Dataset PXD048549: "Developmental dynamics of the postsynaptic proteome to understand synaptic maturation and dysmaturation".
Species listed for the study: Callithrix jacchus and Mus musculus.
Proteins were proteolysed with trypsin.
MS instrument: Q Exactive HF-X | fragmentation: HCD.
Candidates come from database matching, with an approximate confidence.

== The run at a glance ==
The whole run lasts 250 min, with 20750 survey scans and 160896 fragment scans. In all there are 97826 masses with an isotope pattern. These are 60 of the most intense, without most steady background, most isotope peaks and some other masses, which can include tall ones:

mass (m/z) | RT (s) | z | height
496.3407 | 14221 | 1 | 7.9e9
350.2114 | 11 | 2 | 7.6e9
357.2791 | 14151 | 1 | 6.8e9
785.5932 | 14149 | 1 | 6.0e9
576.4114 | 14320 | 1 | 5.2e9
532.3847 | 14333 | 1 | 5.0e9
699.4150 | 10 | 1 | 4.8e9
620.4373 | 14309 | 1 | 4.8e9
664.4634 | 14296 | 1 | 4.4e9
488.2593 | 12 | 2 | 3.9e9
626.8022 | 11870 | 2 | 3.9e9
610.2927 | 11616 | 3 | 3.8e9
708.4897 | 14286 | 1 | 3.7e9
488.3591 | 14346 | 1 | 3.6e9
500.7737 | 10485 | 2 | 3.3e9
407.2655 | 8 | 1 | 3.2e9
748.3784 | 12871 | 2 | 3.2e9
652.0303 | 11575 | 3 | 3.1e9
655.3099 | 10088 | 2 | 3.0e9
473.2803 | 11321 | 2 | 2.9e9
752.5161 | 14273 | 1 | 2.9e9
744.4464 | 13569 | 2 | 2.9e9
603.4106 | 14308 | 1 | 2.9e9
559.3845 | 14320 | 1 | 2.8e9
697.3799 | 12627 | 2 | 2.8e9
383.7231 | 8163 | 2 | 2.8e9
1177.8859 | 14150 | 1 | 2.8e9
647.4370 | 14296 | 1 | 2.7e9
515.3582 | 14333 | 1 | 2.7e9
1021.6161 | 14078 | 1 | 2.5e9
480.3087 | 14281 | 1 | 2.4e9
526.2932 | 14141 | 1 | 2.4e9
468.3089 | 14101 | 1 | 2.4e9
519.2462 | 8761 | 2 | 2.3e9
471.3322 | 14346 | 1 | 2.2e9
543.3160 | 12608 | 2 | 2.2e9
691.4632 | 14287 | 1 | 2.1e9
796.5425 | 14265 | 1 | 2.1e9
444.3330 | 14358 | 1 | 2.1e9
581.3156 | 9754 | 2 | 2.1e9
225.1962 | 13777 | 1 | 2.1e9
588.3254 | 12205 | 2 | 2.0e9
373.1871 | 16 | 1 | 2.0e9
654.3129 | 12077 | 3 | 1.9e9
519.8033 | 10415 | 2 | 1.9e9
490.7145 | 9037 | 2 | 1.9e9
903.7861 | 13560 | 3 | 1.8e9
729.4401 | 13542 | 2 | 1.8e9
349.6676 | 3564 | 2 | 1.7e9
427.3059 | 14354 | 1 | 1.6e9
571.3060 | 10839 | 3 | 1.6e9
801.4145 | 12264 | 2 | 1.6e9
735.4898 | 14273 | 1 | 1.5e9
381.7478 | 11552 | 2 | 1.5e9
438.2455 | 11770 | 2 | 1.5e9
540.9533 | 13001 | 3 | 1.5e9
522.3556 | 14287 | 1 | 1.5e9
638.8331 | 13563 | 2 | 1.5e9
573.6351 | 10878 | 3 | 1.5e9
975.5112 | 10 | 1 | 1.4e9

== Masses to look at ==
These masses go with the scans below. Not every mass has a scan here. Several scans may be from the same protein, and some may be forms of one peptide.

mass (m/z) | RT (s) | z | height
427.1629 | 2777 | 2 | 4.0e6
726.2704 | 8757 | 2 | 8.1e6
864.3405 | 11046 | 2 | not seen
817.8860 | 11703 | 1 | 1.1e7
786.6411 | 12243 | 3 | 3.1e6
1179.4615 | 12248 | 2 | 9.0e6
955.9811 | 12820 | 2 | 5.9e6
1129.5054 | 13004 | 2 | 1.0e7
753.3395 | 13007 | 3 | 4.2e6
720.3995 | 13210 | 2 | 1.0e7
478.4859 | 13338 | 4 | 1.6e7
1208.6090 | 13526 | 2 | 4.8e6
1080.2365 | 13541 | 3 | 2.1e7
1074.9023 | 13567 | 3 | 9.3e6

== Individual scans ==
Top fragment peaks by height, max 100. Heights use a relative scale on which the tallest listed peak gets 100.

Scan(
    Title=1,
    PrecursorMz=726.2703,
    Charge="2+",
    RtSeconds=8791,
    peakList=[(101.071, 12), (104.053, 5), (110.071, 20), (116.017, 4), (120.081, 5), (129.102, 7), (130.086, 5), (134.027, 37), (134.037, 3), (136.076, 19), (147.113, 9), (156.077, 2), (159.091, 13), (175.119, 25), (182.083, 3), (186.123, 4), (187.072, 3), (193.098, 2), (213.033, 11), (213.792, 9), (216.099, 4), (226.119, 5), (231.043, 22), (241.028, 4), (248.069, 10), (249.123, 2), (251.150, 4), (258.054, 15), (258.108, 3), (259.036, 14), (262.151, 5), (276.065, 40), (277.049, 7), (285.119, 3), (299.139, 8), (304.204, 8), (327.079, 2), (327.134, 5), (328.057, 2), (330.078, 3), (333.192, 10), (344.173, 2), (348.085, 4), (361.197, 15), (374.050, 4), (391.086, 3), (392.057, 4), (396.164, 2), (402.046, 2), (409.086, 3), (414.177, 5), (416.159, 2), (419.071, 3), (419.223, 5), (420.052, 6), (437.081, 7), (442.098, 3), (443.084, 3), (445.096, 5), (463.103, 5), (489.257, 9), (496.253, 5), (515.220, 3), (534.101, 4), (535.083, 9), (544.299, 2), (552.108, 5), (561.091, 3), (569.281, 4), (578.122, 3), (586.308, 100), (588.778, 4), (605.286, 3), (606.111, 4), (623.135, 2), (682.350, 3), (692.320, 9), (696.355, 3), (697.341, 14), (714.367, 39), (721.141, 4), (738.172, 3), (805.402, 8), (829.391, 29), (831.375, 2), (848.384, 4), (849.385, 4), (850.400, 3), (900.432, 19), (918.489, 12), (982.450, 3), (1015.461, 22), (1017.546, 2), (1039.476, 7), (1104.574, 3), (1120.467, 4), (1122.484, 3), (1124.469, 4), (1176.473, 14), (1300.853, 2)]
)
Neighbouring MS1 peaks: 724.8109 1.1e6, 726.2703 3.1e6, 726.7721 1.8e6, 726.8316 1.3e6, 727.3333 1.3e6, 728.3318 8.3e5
Ions assigned:
175.119  y1
361.197  y2
489.257  y3
586.308  y4
714.367  y5
829.391  y6
900.432  y7
1015.461  y8
1176.473  y9
276.065  b2
437.081  b3
552.108  b4
738.172  b6
344.173  y2-NH3
569.281  y4-NH3
697.341  y5-NH3
258.054  b2-H2O
259.036  b2-NH3
419.071  b3-H2O
420.052  b3-NH3
534.101  b4-H2O
535.083  b4-NH3
606.111  b5-NH3
721.141  b6-NH3
134.027  a1
248.069  a2
409.086  a3
187.072  int(DA)
226.119  int(QP)
277.049  int(C[Carboxymethyl]D)
348.085  int(C[Carboxymethyl]DA)
101.071  immonium Q
159.091  immonium W
Peptide call: C[Carboxymethyl]NC[Carboxymethyl]DADQPQWR
Confidence: secure, 99%
Close rivals: none

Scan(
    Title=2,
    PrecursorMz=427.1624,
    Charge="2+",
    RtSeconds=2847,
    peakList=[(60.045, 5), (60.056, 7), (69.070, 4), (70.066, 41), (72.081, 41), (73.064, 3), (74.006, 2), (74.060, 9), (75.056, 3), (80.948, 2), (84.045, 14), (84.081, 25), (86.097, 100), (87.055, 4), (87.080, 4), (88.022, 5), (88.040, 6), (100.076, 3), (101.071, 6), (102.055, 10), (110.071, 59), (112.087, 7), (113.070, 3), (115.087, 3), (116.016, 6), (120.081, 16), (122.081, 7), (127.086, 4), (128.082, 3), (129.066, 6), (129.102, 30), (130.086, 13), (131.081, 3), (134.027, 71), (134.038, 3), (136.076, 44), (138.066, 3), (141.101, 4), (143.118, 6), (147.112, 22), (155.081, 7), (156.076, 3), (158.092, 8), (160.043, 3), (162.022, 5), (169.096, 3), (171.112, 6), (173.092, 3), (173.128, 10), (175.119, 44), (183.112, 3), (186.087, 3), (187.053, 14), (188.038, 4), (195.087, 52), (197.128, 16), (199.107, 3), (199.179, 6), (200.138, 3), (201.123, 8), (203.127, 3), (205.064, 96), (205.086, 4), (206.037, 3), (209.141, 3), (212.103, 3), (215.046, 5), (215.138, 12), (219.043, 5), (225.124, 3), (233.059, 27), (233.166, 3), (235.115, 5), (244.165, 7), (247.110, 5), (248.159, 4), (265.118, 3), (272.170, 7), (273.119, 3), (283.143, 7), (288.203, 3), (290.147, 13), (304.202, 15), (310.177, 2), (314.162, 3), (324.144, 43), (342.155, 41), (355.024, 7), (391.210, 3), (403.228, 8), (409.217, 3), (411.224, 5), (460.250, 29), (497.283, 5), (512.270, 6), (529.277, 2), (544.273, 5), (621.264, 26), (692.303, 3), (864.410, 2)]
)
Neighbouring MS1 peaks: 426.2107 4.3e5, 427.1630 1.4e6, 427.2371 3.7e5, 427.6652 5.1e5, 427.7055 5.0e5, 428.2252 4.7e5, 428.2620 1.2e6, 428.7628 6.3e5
Ions assigned:
175.119  y1
290.147  y2
403.228  y3
460.250  y4
621.264  y5
692.303  y6
233.059  b2
158.092  y1-NH3
273.119  y2-NH3
215.046  b2-H2O
134.027  a1
205.064  a2
86.097  immonium L/I
88.040  immonium D
112.087  immonium R-NH3
Peptide call: C[Carboxymethyl]AC[Carboxymethyl]GLDR
Confidence: secure, 99%
Close rivals: none

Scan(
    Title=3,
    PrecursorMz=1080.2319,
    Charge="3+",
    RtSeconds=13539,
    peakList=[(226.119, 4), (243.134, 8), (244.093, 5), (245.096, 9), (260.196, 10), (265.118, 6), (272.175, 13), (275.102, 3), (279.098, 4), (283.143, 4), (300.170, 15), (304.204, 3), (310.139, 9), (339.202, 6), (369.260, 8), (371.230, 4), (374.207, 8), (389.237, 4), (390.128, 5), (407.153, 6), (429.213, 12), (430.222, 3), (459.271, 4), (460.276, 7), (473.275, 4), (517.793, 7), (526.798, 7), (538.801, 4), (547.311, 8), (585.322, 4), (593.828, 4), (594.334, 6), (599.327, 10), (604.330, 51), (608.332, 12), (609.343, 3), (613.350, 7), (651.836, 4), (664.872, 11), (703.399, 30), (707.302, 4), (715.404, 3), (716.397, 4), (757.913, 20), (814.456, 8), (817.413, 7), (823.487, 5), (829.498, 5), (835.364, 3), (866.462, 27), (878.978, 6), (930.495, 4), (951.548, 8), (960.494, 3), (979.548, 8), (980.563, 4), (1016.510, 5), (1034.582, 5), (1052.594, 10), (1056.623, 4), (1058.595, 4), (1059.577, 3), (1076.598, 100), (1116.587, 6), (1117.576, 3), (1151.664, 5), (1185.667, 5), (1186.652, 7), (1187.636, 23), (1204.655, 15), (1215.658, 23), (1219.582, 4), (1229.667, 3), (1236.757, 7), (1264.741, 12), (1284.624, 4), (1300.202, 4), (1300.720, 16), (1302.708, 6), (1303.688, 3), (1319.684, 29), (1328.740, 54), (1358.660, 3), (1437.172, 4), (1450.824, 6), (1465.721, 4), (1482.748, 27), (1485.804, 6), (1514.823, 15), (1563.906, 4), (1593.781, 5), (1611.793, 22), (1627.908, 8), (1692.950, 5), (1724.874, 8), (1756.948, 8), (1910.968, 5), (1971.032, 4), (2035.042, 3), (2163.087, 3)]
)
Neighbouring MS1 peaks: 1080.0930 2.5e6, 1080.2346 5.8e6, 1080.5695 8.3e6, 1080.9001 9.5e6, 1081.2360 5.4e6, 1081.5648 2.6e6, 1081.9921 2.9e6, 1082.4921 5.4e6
Ions assigned:
260.196  y2
389.237  y3
460.276  y4
547.311  y5
604.330  y6
703.399  y7
866.462  y8
979.548  y9
1076.598  y10
538.801  y10^2+
1204.655  y11
1319.684  y12
1482.748  y13
1611.793  y14
1724.874  y15
1910.968  y16
369.260  b3
613.350  b5
823.487  b7
951.548  b8
1052.594  b9
526.798  b9^2+
1215.658  b10
608.332  b10^2+
1328.740  b11
664.872  b11^2+
1514.823  b12
757.913  b12^2+
1627.908  b13
814.456  b13^2+
1756.948  b14
878.978  b14^2+
2035.042  b16
2163.087  b17
371.230  y3-H2O
1058.595  y10-H2O
1059.577  y10-NH3
1186.652  y11-H2O
1187.636  y11-NH3
593.828  y11-H2O^2+
651.836  y12-NH3^2+
1465.721  y13-NH3
1593.781  y14-H2O
1034.582  b9-H2O
517.793  b9-H2O^2+
1151.664  b10-CH4SO
599.327  b10-H2O^2+
1264.741  b11-CH4SO
1450.824  b12-CH4SO
1563.906  b13-CH4SO
1692.950  b14-CH4SO
1971.032  b16-CH4SO
226.119  int(QP)
243.134  int(LE)
244.093  int(DQ)
245.096  int(PM[Oxidation])
265.118  int(TY)
272.175  int(IW-CO)
279.098  int(YD)
300.170  int(IW)
339.202  int(PLQ)
374.207  int(PLY)
407.153  int(YDQ)
429.213  int(WLE)
473.275  int(PLYV)
716.397  int(PLQTYI)
594.334  y11-H2O^2+ isotope
Peptide call: VLRPM[Oxidation]PLQTYIWLEYDQPLYVGSAELK
Confidence: secure, 99%
Close rivals: none

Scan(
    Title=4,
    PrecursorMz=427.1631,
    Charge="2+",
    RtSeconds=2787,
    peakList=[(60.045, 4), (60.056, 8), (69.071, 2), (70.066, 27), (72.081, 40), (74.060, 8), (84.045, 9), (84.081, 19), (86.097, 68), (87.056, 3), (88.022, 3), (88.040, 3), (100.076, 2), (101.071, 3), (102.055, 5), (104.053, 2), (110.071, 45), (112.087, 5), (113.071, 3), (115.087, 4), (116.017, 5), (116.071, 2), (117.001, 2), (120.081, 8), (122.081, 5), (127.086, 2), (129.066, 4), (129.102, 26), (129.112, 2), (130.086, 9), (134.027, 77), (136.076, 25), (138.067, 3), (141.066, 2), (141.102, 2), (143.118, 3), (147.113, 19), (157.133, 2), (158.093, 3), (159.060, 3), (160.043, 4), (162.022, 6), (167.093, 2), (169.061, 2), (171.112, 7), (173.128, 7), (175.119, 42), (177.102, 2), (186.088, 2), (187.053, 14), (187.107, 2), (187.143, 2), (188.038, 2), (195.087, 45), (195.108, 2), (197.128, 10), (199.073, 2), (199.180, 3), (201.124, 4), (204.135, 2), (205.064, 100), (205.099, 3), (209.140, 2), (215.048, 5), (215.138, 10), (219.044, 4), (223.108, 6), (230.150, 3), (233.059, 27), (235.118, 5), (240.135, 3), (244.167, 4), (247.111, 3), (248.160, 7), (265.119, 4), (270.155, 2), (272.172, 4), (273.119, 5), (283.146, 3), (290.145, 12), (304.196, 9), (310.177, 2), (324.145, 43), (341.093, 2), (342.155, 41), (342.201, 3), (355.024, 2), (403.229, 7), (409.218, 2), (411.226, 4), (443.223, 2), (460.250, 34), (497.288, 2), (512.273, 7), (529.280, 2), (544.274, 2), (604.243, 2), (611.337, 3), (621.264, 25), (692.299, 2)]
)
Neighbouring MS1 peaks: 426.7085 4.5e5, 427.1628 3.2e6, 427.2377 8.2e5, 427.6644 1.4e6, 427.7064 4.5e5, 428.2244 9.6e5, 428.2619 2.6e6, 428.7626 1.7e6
Same precursor as scan 2. Recurring here: scan 2's b2, y1, y2, y3, y4, y5 and y6.
Ions assigned:
175.119  y1
290.145  y2
403.229  y3
460.250  y4
621.264  y5
692.299  y6
233.059  b2
158.093  y1-NH3
273.119  y2-NH3
443.223  y4-NH3
604.243  y5-NH3
215.048  b2-H2O
134.027  a1
205.064  a2
86.097  immonium L/I
88.040  immonium D
112.087  immonium R-NH3
129.112  immonium R
Peptide call: C[Carboxymethyl]AC[Carboxymethyl]GLDR
Confidence: secure, 99%
Close rivals: none

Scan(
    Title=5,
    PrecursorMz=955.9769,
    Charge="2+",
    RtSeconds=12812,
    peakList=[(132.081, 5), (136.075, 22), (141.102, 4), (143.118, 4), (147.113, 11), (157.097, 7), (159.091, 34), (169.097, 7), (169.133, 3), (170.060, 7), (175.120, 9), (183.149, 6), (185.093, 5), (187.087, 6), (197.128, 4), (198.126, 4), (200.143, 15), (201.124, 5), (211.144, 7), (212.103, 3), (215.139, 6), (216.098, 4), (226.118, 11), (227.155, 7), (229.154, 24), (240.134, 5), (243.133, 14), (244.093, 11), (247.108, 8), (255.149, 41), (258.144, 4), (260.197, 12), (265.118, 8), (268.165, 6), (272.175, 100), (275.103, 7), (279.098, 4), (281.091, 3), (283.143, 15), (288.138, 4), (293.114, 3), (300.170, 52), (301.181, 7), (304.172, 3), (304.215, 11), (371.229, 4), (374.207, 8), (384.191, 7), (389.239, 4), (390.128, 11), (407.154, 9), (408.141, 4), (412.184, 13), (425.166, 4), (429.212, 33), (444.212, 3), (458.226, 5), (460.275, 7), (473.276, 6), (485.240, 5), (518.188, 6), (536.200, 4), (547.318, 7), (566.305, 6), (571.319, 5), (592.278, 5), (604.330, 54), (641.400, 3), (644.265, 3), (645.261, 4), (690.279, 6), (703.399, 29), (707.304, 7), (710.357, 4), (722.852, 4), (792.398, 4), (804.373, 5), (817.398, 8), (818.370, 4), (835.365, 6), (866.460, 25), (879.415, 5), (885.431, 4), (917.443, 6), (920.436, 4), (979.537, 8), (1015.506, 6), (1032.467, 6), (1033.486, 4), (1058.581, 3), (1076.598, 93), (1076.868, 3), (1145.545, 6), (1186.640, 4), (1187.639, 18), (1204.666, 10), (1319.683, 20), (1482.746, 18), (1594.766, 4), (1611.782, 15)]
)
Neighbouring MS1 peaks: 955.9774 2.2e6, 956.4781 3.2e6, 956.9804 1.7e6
Against scan 3, the neutral mass is about 1327.73 Da lighter. The peaks in common include scan 3's y7, y8, y9, y10, y11, y12, y13 and y14. Shifted by that mass: that scan's b13 to 300.170 (b2 here), b14 to 429.212 (b3 here), b16 to 707.304 (b5 here), b17 to 835.365 (b6 here).
Ions assigned:
147.113  y1
260.197  y2
389.239  y3
460.275  y4
604.330  y6
703.399  y7
866.460  y8
979.537  y9
1076.598  y10
1204.666  y11
1319.683  y12
1482.746  y13
1611.782  y14
300.170  b2
429.212  b3
592.278  b4
707.304  b5
835.365  b6
371.229  y3-H2O
1058.581  y10-H2O
1186.640  y11-H2O
1187.639  y11-NH3
1594.766  y14-NH3
272.175  a2
157.097  int(VG)
183.149  int(PL-CO)
198.126  int(QP-CO)
211.144  int(PL)
215.139  int(LE-CO)
216.098  int(GSA)
226.118  int(QP)
243.133  int(LE)
244.093  int(DQ)
265.118  int(EY-CO)
275.103  int(EY-H2O)
279.098  int(YD)
293.114  int(EY)
374.207  int(PLY)
390.128  int(EYD-H2O)
407.154  int(YDQ)
408.141  int(EYD)
473.276  int(PLYV)
536.200  int(EYDQ)
136.075  immonium Y
159.091  immonium W
Peptide call: WLEYDQPLYVGSAELK
Confidence: secure, 99%
Close rivals: none

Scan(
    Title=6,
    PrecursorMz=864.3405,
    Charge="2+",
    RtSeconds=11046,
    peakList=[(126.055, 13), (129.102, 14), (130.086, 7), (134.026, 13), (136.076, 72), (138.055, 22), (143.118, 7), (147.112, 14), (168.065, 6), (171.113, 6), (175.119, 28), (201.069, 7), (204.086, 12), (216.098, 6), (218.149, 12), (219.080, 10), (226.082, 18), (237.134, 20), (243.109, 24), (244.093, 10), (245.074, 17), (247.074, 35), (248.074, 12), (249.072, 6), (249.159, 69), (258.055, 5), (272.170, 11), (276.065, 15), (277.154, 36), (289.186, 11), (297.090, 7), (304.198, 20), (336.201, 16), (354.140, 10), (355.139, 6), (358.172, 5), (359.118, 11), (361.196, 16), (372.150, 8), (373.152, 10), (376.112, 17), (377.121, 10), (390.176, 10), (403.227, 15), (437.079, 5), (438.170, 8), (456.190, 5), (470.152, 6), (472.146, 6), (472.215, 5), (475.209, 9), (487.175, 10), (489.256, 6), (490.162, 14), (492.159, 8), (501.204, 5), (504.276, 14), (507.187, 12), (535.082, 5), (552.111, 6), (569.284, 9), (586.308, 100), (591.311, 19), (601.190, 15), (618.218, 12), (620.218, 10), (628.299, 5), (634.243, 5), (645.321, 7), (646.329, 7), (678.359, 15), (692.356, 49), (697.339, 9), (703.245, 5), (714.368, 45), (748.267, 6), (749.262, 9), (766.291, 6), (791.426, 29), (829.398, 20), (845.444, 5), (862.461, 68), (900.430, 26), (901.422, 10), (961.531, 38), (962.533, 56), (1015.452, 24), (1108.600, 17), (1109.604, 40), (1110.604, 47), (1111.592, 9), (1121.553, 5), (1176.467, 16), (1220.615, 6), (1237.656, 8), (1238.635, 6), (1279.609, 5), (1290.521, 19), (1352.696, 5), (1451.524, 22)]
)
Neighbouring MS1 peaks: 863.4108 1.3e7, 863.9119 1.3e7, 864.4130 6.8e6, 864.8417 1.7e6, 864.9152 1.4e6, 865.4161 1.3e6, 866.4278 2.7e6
Relative to scan 1, the neutral mass is about 276.14 Da heavier. Shared peaks include that scan's y2, y3, y4, y5, y6, y7, y8 and y9.
Ions assigned:
175.119  y1
361.196  y2
489.256  y3
586.308  y4
714.368  y5
829.398  y6
900.430  y7
1015.452  y8
1176.467  y9
1290.521  y10
1451.524  y11
277.154  b2
438.170  b3
569.284  y4-NH3
697.339  y5-NH3
249.159  a2
437.079  int(C[Carboxymethyl]NC[Carboxymethyl])
136.076  immonium Y
Peptide call: LYC[Carboxymethyl]NC[Carboxymethyl]DADQPQWR
Confidence: secure, 99%
Close rivals: none

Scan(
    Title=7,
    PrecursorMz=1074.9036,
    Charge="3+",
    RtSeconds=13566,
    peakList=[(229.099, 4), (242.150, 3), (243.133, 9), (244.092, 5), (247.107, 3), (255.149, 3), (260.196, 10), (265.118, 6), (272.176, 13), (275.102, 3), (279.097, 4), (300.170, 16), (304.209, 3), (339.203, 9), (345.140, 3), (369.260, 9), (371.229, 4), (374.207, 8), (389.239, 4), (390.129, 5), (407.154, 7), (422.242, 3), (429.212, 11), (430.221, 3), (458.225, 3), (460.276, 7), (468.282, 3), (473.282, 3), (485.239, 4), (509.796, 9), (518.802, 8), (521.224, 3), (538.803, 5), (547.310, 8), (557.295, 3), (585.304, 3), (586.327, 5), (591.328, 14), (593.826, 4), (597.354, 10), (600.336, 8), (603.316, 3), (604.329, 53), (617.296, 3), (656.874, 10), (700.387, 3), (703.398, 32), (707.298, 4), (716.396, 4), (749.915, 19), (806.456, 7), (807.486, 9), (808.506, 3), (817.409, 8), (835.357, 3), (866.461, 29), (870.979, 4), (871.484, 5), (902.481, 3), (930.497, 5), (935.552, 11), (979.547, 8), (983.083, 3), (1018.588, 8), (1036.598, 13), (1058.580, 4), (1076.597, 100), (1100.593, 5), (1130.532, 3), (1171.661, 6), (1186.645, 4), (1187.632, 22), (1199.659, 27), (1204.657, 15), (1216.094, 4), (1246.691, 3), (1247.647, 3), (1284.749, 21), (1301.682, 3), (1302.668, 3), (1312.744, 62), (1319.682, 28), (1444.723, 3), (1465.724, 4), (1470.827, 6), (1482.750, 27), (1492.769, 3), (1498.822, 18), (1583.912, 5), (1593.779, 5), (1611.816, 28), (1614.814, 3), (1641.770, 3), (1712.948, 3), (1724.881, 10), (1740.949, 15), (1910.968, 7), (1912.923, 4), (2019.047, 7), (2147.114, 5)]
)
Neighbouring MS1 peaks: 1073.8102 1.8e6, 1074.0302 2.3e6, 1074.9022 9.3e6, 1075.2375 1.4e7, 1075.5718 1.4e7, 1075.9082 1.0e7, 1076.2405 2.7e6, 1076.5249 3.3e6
Against scan 3, this peptide measures about 15.98 Da lighter. Shared peaks include scan 3's y9, y10, y10^2+, y11, y12, y13, y15 and y16. Shifted by that mass, divided by the ion's charge: that scan's b5 to 597.354, b7 to 807.486, b8 to 935.552, b9 to 1036.598, b9^2+ to 518.802.
Ions assigned:
260.196  y2
389.239  y3
460.276  y4
547.310  y5
604.329  y6
703.398  y7
866.461  y8
979.547  y9
1076.597  y10
538.803  y10^2+
1204.657  y11
1319.682  y12
1482.750  y13
1724.881  y15
1910.968  y16
369.260  b3
597.354  b5
807.486  b7
935.552  b8
468.282  b8^2+
1036.598  b9
518.802  b9^2+
1199.659  b10
600.336  b10^2+
1312.744  b11
656.874  b11^2+
1498.822  b12
749.915  b12^2+
806.456  b13^2+
1740.949  b14
870.979  b14^2+
2019.047  b16
2147.114  b17
371.229  y3-H2O
1058.580  y10-H2O
1186.645  y11-H2O
1187.632  y11-NH3
593.826  y11-H2O^2+
1301.682  y12-H2O
1302.668  y12-NH3
1465.724  y13-NH3
1593.779  y14-H2O
1018.588  b9-H2O
509.796  b9-H2O^2+
591.328  b10-H2O^2+
1171.661  a10
1284.749  a11
1470.827  a12
1712.948  a14
229.099  int(PM)
242.150  int(LQ)
243.133  int(LE)
244.092  int(DQ)
247.107  int(TY-H2O)
265.118  int(TY)
272.176  int(IW-CO)
279.097  int(YD)
300.170  int(IW)
339.203  int(PLQ)
345.140  int(GSAE)
374.207  int(PLY)
407.154  int(YDQ)
429.212  int(WLE)
521.224  int(LEYD)
603.316  int(PLQTY)
716.396  int(PLQTYI)
871.484  b14^2+ isotope
Peptide call: VLRPMPLQTYIWLEYDQPLYVGSAELK
Confidence: secure, 99%
Close rivals: none

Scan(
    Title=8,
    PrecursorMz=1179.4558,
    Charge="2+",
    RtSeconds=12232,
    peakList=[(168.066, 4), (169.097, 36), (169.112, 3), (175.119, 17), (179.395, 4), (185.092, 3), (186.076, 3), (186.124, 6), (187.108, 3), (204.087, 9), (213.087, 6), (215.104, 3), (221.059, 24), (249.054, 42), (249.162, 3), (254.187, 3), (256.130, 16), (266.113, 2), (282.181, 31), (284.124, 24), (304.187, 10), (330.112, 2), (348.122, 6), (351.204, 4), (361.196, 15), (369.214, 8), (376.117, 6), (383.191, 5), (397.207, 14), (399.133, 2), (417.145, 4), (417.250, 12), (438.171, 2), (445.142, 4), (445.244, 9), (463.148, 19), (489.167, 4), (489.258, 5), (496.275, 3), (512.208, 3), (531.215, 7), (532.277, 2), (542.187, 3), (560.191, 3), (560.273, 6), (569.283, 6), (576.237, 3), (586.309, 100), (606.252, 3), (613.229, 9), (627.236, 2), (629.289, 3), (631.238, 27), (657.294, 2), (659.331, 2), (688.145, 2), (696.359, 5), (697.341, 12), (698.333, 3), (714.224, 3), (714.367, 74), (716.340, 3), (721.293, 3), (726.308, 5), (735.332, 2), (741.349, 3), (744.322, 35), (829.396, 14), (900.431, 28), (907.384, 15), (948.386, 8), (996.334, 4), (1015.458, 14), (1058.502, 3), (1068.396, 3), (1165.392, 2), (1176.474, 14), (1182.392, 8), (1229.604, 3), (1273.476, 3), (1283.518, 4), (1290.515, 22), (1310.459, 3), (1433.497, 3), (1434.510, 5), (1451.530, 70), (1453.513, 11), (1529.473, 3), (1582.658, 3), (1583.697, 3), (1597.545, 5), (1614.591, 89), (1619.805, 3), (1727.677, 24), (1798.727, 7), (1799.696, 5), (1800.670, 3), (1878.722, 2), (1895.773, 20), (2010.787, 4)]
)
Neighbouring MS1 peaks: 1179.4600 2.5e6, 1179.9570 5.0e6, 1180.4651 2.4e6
Compared with scan 6, the neutral mass is about 630.23 Da heavier. The peaks in common include scan 6's y4, y5, y6, y7, y8, y9, y10 and y11. Moved by the same mass: scan 6's b2 to 907.384 (b8 here), b3 to 1068.396 (b9 here).
Ions assigned:
175.119  y1
361.196  y2
489.258  y3
586.309  y4
714.367  y5
829.396  y6
900.431  y7
1015.458  y8
1176.474  y9
1290.515  y10
1451.530  y11
1614.591  y12
1727.677  y13
1798.727  y14
1895.773  y15
948.386  y15^2+
2010.787  y16
249.054  b2
348.122  b3
463.148  b4
631.238  b6
744.322  b7
907.384  b8
1068.396  b9
569.283  y4-NH3
697.341  y5-NH3
1434.510  y11-NH3
330.112  b3-H2O
445.142  b4-H2O
542.187  b5-H2O
613.229  b6-H2O
726.308  b7-H2O
221.059  a2
169.097  int(PA)
185.092  int(DP-CO)
187.108  int(VD-CO)
213.087  int(DP)
215.104  int(VD)
282.181  int(PAL)
284.124  int(DPA)
376.117  int(C[Carboxymethyl]VD)
383.191  int(VDPA)
397.207  int(DPAL)
438.171  int(LYC[Carboxymethyl])
445.244  int(PALY)
Peptide call: SC[Carboxymethyl]VDPALYC[Carboxymethyl]NC[Carboxymethyl]DADQPQWR
Confidence: secure, 99%
Close rivals: none

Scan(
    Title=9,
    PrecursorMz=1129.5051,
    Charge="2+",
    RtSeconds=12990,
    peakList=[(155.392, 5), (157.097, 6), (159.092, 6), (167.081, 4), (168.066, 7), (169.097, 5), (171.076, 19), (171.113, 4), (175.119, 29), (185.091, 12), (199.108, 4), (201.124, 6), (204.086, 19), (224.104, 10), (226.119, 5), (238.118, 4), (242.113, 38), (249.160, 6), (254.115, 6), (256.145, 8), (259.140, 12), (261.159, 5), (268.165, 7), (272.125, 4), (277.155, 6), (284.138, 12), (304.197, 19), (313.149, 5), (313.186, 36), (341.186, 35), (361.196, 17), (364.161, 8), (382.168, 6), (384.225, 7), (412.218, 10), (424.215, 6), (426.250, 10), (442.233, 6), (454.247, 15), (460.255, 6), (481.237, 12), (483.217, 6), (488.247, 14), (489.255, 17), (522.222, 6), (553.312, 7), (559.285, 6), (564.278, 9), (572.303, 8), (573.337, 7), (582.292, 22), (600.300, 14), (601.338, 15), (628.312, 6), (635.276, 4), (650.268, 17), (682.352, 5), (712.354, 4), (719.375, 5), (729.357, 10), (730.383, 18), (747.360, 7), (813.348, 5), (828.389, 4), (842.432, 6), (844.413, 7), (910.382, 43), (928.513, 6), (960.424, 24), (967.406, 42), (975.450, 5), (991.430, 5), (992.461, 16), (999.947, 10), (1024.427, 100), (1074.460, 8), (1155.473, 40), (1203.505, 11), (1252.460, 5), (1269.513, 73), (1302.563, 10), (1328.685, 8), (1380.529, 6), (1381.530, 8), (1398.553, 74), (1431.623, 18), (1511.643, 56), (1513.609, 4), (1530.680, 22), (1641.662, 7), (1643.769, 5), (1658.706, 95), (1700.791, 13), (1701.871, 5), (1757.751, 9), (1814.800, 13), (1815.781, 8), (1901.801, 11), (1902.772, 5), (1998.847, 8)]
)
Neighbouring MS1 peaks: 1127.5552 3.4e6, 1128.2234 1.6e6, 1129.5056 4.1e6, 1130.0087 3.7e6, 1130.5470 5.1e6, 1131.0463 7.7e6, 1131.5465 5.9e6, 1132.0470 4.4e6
Ions assigned:
175.119  y1
361.196  y2
489.255  y3
650.268  y4
813.348  y5
910.382  y6
967.406  y7
1024.427  y8
1155.473  y9
1269.513  y10
1398.553  y11
1511.643  y12
1658.706  y13
1757.751  y14
1814.800  y15
1901.801  y16
1998.847  y17
999.947  y17^2+
600.300  b7
747.360  b8
1380.529  y11-H2O
1381.530  y11-NH3
1641.662  y13-NH3
991.430  y17-NH3^2+
171.076  b2-H2O
242.113  b3-H2O
483.217  b6-H2O
582.292  b7-H2O
729.357  b8-H2O
842.432  b9-H2O
572.303  a7
719.375  a8
157.097  int(GV)
167.081  int(PS-H2O)
169.097  int(AP)
185.091  int(PS)
261.159  int(FL)
313.149  int(APSG)
488.247  int(PSGVF)
159.092  immonium W
Peptide call: TSAPSGVFLENMGGPYC[Carboxymethyl]QWR
Confidence: secure, 99%
Close rivals: none

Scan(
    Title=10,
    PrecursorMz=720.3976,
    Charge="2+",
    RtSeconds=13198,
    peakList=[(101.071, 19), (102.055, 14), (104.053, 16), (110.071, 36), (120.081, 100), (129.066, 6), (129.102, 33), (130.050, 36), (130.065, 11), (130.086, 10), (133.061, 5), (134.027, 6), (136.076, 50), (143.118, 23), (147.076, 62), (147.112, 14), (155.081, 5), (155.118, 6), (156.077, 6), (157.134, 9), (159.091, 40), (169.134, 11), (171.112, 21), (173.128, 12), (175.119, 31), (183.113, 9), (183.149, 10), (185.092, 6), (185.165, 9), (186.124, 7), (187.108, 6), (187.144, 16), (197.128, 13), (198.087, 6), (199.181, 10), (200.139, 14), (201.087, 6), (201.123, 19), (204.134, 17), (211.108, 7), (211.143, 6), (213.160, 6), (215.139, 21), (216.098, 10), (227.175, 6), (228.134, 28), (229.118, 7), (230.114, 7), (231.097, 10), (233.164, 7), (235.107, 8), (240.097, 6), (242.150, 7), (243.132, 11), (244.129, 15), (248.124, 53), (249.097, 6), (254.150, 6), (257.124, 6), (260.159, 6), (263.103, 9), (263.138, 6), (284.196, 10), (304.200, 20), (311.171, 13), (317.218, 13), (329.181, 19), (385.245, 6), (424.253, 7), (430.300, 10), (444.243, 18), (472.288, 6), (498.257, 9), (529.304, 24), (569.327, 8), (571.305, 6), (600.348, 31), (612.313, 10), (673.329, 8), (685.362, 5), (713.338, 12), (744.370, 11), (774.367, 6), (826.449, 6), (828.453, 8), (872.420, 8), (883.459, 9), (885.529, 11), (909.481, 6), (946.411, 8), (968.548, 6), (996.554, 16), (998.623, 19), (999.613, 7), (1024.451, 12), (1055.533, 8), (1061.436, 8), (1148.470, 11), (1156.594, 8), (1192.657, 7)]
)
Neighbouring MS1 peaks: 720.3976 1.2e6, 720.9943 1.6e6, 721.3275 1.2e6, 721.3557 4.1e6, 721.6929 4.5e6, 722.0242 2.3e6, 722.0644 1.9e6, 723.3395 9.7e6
Ions assigned:
147.076  y1
248.124  y2
444.243  y4
1156.594  y10
171.112  b2
284.196  b3
385.245  b4
883.459  b8
996.554  b9
1192.657  b11
129.066  y1-H2O
130.050  y1-NH3
230.114  y2-H2O
231.097  y2-NH3
329.181  y3-H2O
143.118  a2
968.548  a9
101.071  immonium Q
110.071  immonium H
120.081  immonium F
Peptide call: GLLTFVDHLPVTQ
Confidence: secure, 99%
Close rivals: none

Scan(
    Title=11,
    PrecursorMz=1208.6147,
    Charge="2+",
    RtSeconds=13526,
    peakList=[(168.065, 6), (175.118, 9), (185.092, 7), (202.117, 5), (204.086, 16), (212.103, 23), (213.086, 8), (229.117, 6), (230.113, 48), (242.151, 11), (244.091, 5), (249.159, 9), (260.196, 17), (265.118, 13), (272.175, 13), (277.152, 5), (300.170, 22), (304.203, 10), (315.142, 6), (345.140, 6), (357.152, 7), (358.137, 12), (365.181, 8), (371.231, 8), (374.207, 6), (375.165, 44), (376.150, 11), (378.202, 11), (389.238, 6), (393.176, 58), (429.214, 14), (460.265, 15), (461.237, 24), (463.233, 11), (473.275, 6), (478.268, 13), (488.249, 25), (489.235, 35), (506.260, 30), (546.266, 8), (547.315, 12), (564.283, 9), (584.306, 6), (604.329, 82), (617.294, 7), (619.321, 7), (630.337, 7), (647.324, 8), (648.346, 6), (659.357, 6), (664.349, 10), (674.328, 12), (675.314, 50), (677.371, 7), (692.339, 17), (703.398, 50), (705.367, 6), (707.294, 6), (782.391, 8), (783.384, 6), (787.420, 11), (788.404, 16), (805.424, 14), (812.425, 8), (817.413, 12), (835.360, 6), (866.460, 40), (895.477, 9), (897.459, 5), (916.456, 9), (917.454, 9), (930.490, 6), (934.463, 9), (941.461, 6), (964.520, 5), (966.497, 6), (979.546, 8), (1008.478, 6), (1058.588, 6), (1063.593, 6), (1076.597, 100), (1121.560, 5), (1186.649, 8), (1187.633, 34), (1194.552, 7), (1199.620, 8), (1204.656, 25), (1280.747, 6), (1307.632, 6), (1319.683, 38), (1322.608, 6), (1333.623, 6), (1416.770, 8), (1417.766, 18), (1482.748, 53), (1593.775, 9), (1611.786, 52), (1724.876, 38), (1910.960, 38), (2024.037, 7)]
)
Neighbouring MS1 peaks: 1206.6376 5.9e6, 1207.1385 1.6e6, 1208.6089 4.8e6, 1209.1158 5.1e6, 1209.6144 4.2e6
Compared with scan 5, this peptide measures about 505.28 Da heavier. Recurring here: that scan's y7, y8, y9, y10, y11, y12, y13 and y14.
Ions assigned:
260.196  y2
389.238  y3
604.329  y6
703.398  y7
866.460  y8
979.546  y9
1076.597  y10
1204.656  y11
1319.683  y12
1482.748  y13
1611.786  y14
1724.876  y15
1910.960  y16
2024.037  y17
230.113  b2
393.176  b3
506.260  b4
692.339  b5
805.424  b6
934.463  b7
371.231  y3-H2O
1058.588  y10-H2O
1186.649  y11-H2O
1187.633  y11-NH3
1593.775  y14-H2O
212.103  b2-H2O
213.086  b2-NH3
375.165  b3-H2O
376.150  b3-NH3
488.249  b4-H2O
489.235  b4-NH3
674.328  b5-H2O
675.314  b5-NH3
787.420  b6-H2O
788.404  b6-NH3
916.456  b7-H2O
1194.552  b9-H2O
1322.608  b10-H2O
202.117  a2
365.181  a3
478.268  a4
664.349  a5
244.091  int(DQ)
249.159  int(YI-CO)
265.118  int(TY)
272.175  int(IW-CO)
277.152  int(YI)
300.170  int(IW)
345.140  int(GSAE)
374.207  int(PLY)
378.202  int(TYI)
429.214  int(WLE)
463.233  int(YIW)
473.275  int(PLYV)
564.283  int(TYIW)
917.454  b7-H2O isotope
Peptide call: QTYIWLEYDQPLYVGSAELK
Confidence: secure, 99%
Close rivals: none

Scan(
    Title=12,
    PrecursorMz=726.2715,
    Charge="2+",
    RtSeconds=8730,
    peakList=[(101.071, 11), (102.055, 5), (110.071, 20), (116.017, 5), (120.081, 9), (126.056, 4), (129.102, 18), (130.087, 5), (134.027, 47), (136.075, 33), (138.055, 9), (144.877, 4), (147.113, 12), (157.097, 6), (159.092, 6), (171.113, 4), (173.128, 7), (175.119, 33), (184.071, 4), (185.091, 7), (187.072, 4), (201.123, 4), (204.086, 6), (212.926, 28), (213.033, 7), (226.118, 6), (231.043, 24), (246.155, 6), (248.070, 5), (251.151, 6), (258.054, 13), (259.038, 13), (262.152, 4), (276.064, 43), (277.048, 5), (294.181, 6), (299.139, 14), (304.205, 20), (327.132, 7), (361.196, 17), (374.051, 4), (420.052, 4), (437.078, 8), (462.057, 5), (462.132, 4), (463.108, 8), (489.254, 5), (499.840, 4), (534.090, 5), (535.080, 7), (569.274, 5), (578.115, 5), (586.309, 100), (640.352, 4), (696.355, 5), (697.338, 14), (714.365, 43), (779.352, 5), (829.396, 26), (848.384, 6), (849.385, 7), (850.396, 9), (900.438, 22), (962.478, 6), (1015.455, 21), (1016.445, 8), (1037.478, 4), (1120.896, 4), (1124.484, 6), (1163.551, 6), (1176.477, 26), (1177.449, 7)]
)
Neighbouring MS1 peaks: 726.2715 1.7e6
The same precursor as scan 1. Shared peaks include scan 1's y2, y3, y4, y5, y6, y7, y8 and y9.
Ions assigned:
175.119  y1
361.196  y2
489.254  y3
586.309  y4
714.365  y5
829.396  y6
900.438  y7
1015.455  y8
1176.477  y9
276.064  b2
437.078  b3
569.274  y4-NH3
697.338  y5-NH3
258.054  b2-H2O
259.038  b2-NH3
420.052  b3-NH3
534.090  b4-H2O
535.080  b4-NH3
134.027  a1
248.070  a2
187.072  int(DA)
226.118  int(QP)
277.048  int(C[Carboxymethyl]D)
463.108  int(C[Carboxymethyl]DAD)
101.071  immonium Q
159.092  immonium W
Peptide call: C[Carboxymethyl]NC[Carboxymethyl]DADQPQWR
Confidence: secure, 99%
Close rivals: none

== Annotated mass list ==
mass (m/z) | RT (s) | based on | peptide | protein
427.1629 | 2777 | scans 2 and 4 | C[Carboxymethyl]AC[Carboxymethyl]GLDR | CNTNAP1
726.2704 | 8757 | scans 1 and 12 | C[Carboxymethyl]NC[Carboxymethyl]DADQPQWR | CNTNAP1
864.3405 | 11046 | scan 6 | LYC[Carboxymethyl]NC[Carboxymethyl]DADQPQWR | CNTNAP1
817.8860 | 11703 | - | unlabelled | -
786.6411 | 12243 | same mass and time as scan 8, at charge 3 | SC[Carboxymethyl]VDPALYC[Carboxymethyl]NC[Carboxymethyl]DADQPQWR | CNTNAP1
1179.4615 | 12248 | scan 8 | SC[Carboxymethyl]VDPALYC[Carboxymethyl]NC[Carboxymethyl]DADQPQWR | CNTNAP1
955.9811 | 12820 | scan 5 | WLEYDQPLYVGSAELK | CNTNAP1
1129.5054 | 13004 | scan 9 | TSAPSGVFLENMGGPYC[Carboxymethyl]QWR | CNTNAP1
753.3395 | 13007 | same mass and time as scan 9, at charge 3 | TSAPSGVFLENMGGPYC[Carboxymethyl]QWR | CNTNAP1
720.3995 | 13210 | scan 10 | GLLTFVDHLPVTQ | CNTNAP1
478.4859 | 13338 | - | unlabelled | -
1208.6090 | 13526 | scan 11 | QTYIWLEYDQPLYVGSAELK | CNTNAP1
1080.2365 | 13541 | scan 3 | VLRPM[Oxidation]PLQTYIWLEYDQPLYVGSAELK | CNTNAP1
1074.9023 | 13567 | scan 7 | VLRPMPLQTYIWLEYDQPLYVGSAELK | CNTNAP1

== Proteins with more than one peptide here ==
- Scans 1, 2, 3, 4, 5, 6, 7, 8, 9, 10, 11 and 12: 9 peptides of Contactin-associated protein 1 (CNTNAP1, U3F7V4). These scans cover residues 714-739, 743-755, 814-833 and 896-922 of its 1377 residues.